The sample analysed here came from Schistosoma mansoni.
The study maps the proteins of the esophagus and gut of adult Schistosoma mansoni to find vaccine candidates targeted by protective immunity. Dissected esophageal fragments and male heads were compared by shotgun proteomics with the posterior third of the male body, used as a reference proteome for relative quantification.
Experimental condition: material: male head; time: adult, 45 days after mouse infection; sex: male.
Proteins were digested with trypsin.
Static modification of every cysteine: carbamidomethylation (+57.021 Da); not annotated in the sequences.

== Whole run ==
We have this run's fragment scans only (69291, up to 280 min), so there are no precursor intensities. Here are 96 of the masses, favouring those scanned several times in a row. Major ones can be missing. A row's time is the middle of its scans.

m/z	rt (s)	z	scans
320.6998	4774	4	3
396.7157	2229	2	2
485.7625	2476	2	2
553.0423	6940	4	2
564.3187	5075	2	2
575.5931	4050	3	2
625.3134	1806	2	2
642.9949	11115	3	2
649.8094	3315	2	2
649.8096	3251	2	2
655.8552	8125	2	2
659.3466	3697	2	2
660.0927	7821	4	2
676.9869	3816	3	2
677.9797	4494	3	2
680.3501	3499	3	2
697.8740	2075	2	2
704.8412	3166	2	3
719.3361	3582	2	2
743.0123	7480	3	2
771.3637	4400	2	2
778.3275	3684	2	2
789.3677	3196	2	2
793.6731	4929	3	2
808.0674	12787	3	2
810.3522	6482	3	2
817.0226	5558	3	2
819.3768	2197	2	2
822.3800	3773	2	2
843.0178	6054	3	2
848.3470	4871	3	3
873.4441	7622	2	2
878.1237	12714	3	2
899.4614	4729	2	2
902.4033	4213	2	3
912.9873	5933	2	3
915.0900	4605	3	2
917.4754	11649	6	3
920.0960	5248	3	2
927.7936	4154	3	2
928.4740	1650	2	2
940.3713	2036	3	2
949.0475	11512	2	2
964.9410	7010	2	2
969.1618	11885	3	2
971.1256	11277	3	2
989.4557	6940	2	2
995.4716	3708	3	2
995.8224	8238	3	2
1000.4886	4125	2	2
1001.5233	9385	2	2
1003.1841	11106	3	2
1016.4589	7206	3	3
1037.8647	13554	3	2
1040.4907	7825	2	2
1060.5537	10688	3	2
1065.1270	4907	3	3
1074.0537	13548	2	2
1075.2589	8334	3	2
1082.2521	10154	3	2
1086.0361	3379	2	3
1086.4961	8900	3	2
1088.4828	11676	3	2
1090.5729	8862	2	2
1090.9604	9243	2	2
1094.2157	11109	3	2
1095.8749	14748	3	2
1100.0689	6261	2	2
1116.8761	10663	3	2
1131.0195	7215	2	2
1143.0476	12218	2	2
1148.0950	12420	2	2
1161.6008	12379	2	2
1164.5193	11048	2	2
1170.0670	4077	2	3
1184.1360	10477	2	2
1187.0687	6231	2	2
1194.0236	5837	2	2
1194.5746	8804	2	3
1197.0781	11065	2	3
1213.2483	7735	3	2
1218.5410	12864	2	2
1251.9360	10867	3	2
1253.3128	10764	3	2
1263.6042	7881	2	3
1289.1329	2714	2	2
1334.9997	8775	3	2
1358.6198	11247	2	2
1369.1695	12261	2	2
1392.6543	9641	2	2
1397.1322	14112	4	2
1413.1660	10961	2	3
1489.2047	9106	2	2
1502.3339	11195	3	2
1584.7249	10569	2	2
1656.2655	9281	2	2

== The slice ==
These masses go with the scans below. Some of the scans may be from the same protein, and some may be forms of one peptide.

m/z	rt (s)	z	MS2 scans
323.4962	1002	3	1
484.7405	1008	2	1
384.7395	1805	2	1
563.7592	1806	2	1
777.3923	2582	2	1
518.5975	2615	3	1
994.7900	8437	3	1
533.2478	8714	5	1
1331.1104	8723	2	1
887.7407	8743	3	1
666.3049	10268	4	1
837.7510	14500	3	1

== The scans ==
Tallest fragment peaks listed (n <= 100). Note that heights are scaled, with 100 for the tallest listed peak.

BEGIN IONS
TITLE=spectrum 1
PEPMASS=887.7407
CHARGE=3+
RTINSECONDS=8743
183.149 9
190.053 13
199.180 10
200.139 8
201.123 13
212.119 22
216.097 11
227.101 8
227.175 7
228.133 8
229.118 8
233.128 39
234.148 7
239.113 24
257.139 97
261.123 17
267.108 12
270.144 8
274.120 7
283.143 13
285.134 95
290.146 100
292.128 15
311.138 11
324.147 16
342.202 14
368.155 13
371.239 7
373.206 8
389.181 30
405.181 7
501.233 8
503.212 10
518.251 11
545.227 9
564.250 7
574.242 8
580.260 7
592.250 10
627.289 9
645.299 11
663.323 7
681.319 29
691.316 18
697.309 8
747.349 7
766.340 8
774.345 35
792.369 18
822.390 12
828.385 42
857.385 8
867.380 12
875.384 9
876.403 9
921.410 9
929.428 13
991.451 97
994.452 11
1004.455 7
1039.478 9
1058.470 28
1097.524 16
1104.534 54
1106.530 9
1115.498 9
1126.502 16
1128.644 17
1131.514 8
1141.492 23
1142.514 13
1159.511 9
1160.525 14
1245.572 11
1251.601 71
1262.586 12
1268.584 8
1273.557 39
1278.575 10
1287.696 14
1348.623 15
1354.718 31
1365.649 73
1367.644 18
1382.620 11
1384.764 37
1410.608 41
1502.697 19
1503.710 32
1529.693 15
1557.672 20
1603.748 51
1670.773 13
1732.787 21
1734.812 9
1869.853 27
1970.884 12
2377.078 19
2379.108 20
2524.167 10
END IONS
Identified fragments: internal-VT (201.123), internal-LD (229.118), internal-TH (239.113), a2+ (257.139), internal-HE (267.108), internal-FGS-H2O (274.120), internal-YF-CO (283.143), b2+ (285.134), y2+ (290.146), internal-FGS (292.128), internal-YF (311.138), b3-H2O+ (324.147), internal-THE (368.155), y4-NH3+ (501.233), y4+ (518.251), b5-H2O+ (574.242), b10++ (580.260), b5+ (592.250), a6+ (663.323), y5+ (681.319), b6+ (691.316), b12-NH3++ (697.309), b7-H2O+ (774.345), b7+ (792.369), y6+ (828.385), b8+ (929.428), y7+ (991.451), b9+ (1058.470), y8+ (1104.534), a10+ (1131.514), b10-H2O+ (1141.492), b10+ (1159.511), y18++ (1160.525), y9+ (1251.601), y20++ (1262.586), b11-H2O+ (1278.575), y10-NH3+ (1348.623), y10+ (1365.649), a12+ (1382.620), b12+ (1410.608), y11+ (1502.697), y11+ iso1 (1503.710), a13+ (1529.693), b13+ (1557.672), y12+ (1603.748), b14+ (1670.773), y13+ (1732.787), y14+ (1869.853), y15+ (1970.884), y19+ (2377.078), y20+ (2524.167)
Shortlist: {"HFGSYVTHETHNFIYFYLDDR": "99%"}

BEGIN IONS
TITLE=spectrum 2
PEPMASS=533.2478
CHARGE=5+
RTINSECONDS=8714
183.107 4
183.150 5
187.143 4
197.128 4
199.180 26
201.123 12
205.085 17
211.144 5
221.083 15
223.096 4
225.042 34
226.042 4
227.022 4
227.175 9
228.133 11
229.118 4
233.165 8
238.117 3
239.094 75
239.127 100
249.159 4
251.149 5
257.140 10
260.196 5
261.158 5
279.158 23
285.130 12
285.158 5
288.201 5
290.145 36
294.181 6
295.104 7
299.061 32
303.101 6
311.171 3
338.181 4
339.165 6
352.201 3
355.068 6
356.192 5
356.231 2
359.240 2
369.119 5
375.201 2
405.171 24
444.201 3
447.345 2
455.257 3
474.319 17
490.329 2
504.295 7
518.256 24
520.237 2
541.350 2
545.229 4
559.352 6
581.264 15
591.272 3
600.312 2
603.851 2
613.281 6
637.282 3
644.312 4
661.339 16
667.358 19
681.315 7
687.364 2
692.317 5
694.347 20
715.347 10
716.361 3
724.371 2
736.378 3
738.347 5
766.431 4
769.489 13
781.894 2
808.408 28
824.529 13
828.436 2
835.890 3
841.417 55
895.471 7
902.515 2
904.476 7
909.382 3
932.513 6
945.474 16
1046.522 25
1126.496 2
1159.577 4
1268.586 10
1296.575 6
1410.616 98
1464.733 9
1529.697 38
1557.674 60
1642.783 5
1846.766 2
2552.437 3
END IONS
Identified fragments: a2+ (257.140), b2+ (285.130), y2+ (290.145), internal-VTH (338.181), internal-NFI (375.201), y3+ (405.171), y4+ (518.256), y5+ (681.315), b14++ (835.890), a11+ (1268.586), b11+ (1296.575), b12+ (1410.616), a13+ (1529.697), b13+ (1557.674)
Shortlist: {"HFGSYVTHETHNFIYFYLDDR at M+1": "65%"}

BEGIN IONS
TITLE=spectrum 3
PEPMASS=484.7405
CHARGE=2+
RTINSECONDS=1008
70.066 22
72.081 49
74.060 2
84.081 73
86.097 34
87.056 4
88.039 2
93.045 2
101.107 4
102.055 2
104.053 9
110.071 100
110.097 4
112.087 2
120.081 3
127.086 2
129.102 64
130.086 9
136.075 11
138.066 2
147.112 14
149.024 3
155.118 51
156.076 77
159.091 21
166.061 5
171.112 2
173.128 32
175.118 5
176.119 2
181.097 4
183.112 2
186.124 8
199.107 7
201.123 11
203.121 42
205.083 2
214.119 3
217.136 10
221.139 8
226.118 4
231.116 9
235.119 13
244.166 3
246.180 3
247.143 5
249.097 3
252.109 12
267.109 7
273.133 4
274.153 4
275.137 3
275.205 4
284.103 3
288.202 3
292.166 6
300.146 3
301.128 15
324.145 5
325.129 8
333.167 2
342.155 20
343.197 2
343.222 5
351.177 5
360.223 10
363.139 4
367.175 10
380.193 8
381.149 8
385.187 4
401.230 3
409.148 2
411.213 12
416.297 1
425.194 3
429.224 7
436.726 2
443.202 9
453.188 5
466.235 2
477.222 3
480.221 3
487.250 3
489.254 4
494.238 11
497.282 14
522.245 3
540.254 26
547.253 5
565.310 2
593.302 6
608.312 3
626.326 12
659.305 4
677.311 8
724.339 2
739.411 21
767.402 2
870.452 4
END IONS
Identified fragments: imm P (70.066), imm T (74.060), imm K-NH3 (84.081), a1+ (101.107), imm H (110.071), imm Y (136.075), y1-H2O+ (138.066), y1+ (156.076), imm W (159.091), b2-H2O+ (274.153), b2-NH3+ (275.137), b2+ (292.166), y2-H2O+ (324.145), y2+ (342.155), internal-PTW-H2O (367.175), internal-PTW (385.187), a3+ (401.230), b3-H2O+ (411.213), y3-H2O+ (425.194), b3+ (429.224), y3+ (443.202), y4-H2O+ (522.245), y4+ (540.254), y5-H2O+ (659.305), y5+ (677.311)
Shortlist: {"KYHPTWH": "98%"}

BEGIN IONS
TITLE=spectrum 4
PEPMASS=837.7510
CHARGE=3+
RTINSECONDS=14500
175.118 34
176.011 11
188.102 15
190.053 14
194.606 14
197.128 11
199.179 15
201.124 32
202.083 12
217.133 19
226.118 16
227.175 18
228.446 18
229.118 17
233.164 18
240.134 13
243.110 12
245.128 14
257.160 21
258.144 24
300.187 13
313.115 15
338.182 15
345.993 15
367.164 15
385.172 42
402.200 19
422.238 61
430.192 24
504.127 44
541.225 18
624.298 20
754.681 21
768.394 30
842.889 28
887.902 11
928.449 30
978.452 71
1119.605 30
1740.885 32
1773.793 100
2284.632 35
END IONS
Identified fragments: no ion series assigned
Shortlist: unidentified

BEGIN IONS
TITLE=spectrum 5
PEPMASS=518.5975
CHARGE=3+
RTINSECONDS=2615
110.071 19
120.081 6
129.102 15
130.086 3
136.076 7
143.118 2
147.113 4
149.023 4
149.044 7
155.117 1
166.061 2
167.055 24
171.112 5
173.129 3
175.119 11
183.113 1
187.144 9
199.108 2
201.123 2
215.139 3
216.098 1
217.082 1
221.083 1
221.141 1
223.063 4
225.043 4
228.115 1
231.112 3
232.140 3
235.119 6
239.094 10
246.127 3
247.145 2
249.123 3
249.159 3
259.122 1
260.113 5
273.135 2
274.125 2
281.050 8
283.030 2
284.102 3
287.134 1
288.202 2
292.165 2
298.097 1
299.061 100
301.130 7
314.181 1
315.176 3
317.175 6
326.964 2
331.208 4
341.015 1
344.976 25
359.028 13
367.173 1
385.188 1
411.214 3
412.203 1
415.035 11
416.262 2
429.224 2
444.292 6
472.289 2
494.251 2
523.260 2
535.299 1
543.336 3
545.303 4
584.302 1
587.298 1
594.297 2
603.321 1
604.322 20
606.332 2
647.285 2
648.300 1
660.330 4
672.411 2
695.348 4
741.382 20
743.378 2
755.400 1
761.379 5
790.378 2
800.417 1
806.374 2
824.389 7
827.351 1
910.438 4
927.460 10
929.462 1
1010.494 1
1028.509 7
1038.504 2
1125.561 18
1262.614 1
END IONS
Against scan 3, this peptide measures about 585.30 Da heavier. The peaks in common include that scan's b2+ and b3+. Moved by the same mass: scan 3's y1+ to 741.382 (y6+ here), y2+ to 927.460 (y7+ here), y3+ to 1028.509 (y8+ here), y4+ to 1125.561 (y9+ here), y5+ to 1262.614 (y10+ here).
Identified fragments: imm H (110.071), imm Y (136.076), y1+ (175.119), y2+ (232.140), b2+ (292.165), y3-NH3+ (314.181), y3+ (331.208), internal-PTW-H2O (367.173), internal-PTW (385.188), b3-H2O+ (411.214), b3+ (429.224), y4+ (444.292), y5-NH3+ (587.298), y5+ (604.322), y6+ (741.382), y7-NH3+ (910.438), y7+ (927.460), y8-H2O+ (1010.494), y8+ (1028.509), y9+ (1125.561), y10+ (1262.614)
Shortlist: {"KYHPTWHCIVGR": "99%"}

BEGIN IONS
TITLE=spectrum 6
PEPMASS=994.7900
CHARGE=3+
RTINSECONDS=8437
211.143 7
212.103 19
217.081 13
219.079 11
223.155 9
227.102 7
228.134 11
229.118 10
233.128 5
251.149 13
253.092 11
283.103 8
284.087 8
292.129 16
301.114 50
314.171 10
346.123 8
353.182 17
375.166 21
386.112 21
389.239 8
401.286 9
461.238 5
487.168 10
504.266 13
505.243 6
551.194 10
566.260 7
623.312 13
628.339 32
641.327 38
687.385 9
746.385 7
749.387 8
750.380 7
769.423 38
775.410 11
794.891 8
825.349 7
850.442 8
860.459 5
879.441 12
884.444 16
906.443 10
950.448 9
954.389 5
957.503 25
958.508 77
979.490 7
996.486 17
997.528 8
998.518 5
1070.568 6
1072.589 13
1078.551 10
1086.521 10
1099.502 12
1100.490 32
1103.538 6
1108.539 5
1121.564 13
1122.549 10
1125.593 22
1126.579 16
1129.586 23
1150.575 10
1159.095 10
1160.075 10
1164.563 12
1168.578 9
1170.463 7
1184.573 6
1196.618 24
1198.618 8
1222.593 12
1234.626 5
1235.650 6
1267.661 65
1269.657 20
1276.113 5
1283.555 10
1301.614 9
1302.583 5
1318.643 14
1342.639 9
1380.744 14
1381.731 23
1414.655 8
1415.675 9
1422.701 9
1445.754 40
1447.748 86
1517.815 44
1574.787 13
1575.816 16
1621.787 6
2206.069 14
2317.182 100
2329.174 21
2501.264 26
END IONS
Identified fragments: b3-H2O+ (283.103), b3-NH3+ (284.087), b3+ (301.114), internal-SEE (346.123), y3+ (389.239), y4+ (504.266), y5-H2O+ (623.312), y5+ (641.327), y6+ (769.423), y7+ (884.444), y8+ (997.528), y20++ (1103.538), y10+ (1125.593), y11+ (1196.618), y12+ (1267.661), y23++ (1276.113), y13+ (1380.744), y14+ (1517.815), y20+ (2206.069)
Shortlist: {"NADMSEEMQ[Deamidated]EDAIHIAAGAIDKHDLEK": "80%", "NADMSEEMQEDAIHIAAGAIDKHDLEK at M+1": "15%"}
Either deamidation, or the instrument picked a heavier isotope.

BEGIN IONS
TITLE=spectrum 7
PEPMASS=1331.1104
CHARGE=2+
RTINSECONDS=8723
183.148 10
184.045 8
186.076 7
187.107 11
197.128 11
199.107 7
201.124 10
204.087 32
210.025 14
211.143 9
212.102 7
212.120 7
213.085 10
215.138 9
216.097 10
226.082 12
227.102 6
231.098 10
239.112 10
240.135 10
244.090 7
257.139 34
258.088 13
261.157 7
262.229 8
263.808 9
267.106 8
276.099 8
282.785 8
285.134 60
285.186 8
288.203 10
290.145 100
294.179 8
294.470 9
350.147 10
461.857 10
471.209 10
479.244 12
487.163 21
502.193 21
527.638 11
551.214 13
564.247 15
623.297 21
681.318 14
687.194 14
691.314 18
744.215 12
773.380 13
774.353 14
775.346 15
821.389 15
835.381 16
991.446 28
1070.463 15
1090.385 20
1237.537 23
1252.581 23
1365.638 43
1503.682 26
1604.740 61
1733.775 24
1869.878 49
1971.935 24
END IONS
Same neutral mass as scan 1, at another charge and at about the same time. The peaks in common include that scan's b2+, b6+, y2+, y5+, y7+ and y10+.
Identified fragments: a2+ (257.139), b2+ (285.134), y2+ (290.145), y5+ (681.318), b6+ (691.314), b7-H2O+ (774.353), y7+ (991.446), y10+ (1365.638)
Shortlist: {"HFGSYVTHETHNFIYFYLDDR": "90%"}

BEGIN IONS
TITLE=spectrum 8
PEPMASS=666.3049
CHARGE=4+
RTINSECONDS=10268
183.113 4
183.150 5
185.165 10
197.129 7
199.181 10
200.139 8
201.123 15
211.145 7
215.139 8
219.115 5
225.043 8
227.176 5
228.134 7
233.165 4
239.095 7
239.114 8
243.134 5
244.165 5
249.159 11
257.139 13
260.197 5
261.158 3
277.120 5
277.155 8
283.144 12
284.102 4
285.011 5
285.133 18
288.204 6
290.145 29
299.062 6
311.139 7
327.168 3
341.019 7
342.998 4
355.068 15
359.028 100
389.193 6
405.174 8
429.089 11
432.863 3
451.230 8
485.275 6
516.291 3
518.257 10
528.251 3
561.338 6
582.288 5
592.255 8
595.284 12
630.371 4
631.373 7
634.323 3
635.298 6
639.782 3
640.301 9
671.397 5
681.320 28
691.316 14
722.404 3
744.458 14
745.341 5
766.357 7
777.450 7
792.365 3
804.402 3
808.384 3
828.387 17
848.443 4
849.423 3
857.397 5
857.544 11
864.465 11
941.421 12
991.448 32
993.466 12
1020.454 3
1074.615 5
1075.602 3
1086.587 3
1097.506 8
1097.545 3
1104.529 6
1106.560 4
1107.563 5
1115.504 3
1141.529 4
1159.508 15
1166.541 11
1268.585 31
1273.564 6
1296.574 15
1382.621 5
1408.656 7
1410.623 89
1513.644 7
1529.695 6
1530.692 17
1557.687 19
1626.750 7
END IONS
Identified fragments: a2+ (257.139), b2+ (285.133), y2+ (290.145), y3+ (405.174), b11+++ (432.863), y4+ (518.257), b5+ (592.255), b11-H2O++ (639.782), y5+ (681.320), b6+ (691.316), y17+++ (745.341), b7+ (792.365), y6+ (828.387), y7+ (991.448), y8+ (1104.529), b10+ (1159.508), a11+ (1268.585), b11+ (1296.574)
Shortlist: {"HFGSYVTHETHN[Deamidated]FIYFYLDDR": "50%", "HFGSYVTHETHNFIYFYLDDR at M+1": "45%"}
Either deamidation, or the instrument picked a heavier isotope.

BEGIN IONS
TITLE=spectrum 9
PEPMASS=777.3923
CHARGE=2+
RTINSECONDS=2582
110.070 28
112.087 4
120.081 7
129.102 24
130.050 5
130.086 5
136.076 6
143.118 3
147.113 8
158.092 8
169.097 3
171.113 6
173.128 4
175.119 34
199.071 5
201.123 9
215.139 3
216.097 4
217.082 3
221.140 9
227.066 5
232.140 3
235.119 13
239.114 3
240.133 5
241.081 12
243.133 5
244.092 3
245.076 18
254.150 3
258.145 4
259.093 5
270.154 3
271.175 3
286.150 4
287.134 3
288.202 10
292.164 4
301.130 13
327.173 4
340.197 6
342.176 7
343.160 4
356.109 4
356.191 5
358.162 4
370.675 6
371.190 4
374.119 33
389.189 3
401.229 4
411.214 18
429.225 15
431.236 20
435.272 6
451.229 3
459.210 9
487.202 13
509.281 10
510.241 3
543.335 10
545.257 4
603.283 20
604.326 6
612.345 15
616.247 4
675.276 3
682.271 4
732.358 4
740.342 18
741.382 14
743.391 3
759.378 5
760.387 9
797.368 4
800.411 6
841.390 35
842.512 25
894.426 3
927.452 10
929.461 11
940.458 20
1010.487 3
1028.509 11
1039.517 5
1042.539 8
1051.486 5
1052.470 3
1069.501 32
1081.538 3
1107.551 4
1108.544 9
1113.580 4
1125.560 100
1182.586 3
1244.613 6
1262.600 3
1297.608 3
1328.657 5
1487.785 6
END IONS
Same neutral mass as scan 5, in a different charge state. Shared peaks include that scan's b3+, y1+, y2+, y5+, y6+, y7+, y8+ and y9+.
Identified fragments: imm H (110.070), imm R-NH3 (112.087), imm Y (136.076), y1-NH3+ (158.092), y1+ (175.119), y2+ (232.140), b2+ (292.164), y6++ (371.190), a3+ (401.229), b3-H2O+ (411.214), b3+ (429.225), b9-H2O++ (603.283), y5+ (604.326), internal-PTWHC (682.271), y6+ (741.382), y7+ (927.452), y8-H2O+ (1010.487), y8+ (1028.509), y9-H2O+ (1107.551), y9-NH3+ (1108.544), y9+ (1125.560), y10-H2O+ (1244.613)
Shortlist: {"KYHPTWHCIVGR": "99%"}

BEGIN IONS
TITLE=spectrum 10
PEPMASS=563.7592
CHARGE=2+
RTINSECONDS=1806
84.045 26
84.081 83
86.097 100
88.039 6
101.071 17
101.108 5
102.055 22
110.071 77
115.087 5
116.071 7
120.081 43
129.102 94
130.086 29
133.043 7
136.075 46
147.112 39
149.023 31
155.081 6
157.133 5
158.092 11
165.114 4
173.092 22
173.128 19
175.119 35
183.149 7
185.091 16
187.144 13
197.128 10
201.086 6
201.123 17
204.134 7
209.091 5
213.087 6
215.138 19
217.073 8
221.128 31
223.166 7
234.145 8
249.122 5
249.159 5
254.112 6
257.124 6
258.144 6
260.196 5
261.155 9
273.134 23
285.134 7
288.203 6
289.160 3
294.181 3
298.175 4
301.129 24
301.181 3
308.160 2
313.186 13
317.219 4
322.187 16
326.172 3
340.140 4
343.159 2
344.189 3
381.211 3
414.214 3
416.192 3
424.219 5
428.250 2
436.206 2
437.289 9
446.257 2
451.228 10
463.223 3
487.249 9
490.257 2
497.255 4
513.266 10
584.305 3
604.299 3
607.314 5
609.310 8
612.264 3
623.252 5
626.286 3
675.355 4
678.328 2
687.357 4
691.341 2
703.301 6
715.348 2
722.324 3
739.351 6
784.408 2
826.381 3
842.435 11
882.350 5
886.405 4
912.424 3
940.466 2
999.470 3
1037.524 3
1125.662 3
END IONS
Identified fragments: imm K-NH3 (84.081), imm L/I (86.097), imm D (88.039), imm K (101.108), imm H (110.071), y1-H2O+ (129.102), y1-NH3+ (130.086), imm Y (136.075), y1+ (147.112), y2+ (261.155), a2+ (273.134), b2+ (301.129), y3+ (424.219), y5+ (626.286), b6+ (703.301), y6-NH3+ (722.324), y6+ (739.351), y7+ (826.381)
Shortlist: {"HYSLSDYNK": "99%"}

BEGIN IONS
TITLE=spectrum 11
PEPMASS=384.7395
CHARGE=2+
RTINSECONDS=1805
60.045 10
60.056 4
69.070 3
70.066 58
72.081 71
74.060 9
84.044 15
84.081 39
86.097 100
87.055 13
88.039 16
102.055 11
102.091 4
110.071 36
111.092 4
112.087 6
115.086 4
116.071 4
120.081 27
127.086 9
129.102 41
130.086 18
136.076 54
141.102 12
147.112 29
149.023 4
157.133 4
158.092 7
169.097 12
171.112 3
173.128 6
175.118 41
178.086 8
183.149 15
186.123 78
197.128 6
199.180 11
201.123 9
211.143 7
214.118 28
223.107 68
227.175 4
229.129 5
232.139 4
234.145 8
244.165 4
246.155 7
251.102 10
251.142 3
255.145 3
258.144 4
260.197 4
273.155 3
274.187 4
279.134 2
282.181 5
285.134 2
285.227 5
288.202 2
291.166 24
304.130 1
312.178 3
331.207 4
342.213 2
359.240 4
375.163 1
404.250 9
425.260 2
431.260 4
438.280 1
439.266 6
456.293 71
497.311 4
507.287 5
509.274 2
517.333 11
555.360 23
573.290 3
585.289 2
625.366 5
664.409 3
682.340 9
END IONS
Identified fragments: imm P (70.066), imm V (72.081), imm L/I (86.097), a1+ (87.055), imm R-NH3 (112.087), y1-NH3+ (158.092), y1+ (175.118), internal-PI-CO (183.149), a2+ (186.123), internal-VP (197.128), internal-PI (211.143), b2+ (214.118), y2-NH3+ (229.129), y2+ (246.155), internal-PIA (282.181), y3-NH3+ (342.213), y3+ (359.240), y4-H2O+ (438.280), y4-NH3+ (439.266), y4+ (456.293), y5+ (555.360)
Shortlist: {"NVVPIAR": "98%"}

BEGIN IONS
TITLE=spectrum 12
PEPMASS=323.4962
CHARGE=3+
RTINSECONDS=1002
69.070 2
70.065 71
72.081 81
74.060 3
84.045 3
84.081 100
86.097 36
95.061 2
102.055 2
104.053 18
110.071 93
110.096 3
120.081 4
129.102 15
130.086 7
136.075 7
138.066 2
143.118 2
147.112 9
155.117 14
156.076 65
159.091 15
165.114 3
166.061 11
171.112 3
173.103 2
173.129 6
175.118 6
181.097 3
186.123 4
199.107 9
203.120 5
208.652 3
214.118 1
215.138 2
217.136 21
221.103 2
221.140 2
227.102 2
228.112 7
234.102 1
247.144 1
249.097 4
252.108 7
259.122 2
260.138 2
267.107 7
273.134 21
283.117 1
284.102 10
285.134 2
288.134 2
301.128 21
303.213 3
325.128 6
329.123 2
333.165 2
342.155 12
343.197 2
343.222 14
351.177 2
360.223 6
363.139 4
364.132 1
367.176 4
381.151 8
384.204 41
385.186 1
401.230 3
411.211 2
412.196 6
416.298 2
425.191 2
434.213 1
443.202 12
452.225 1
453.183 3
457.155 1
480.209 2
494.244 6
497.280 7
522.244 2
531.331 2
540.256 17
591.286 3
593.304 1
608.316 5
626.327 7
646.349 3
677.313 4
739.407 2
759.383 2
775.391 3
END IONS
Same neutral mass as scan 3, in a different charge state and at about the same time. Recurring here: that scan's y1+, y2+, y3+, y4+ and y5+.
Identified fragments: imm P (70.065), imm T (74.060), imm K-NH3 (84.081), imm H (110.071), imm Y (136.075), y1-H2O+ (138.066), y1+ (156.076), imm W (159.091), y2+ (342.155), internal-PTW-H2O (367.176), internal-PTW (385.186), a3+ (401.230), b3-H2O+ (411.211), b3-NH3+ (412.196), y3-H2O+ (425.191), y3+ (443.202), y4-H2O+ (522.244), y4+ (540.256), y5+ (677.313)
Shortlist: {"KYHPTWH": "99%"}

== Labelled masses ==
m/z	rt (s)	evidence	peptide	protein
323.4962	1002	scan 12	KYHPTWH	DLC
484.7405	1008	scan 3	KYHPTWH	DLC
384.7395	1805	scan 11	NVVPIAR	18 kDa Sin3-associated polypeptide (A0A5K4F6Y3)
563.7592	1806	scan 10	HYSLSDYNK	18 kDa Sin3-associated polypeptide (A0A5K4F6Y3)
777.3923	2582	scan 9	KYHPTWHCIVGR	DLC
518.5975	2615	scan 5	KYHPTWHCIVGR	DLC
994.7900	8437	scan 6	NADMSEEMQ[Deamidated]EDAIHIAAGAIDKHDLEK (uncertain)	DLC
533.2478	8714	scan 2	HFGSYVTHETHNFIYFYLDDR at M+1 (uncertain)	DLC, if the peptide is right
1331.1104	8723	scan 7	HFGSYVTHETHNFIYFYLDDR	DLC
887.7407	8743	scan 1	HFGSYVTHETHNFIYFYLDDR	DLC
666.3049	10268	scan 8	HFGSYVTHETHN[Deamidated]FIYFYLDDR (uncertain)	DLC
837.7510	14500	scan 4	unlabelled	-

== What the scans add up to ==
- Scans 1, 3, 5, 6, 7, 8, 9 and 12: 4 peptides of Dynein light chain (DLC, Q94758). These scans cover residues 10-36 and 49-81 of its 89 residues. Scan 2 may belong here too.
- Scans 10 and 11: 2 peptides of 18 kDa Sin3-associated polypeptide (A0A5K4F6Y3). These scans cover residues 177-185 and 212-218 of its 343 residues.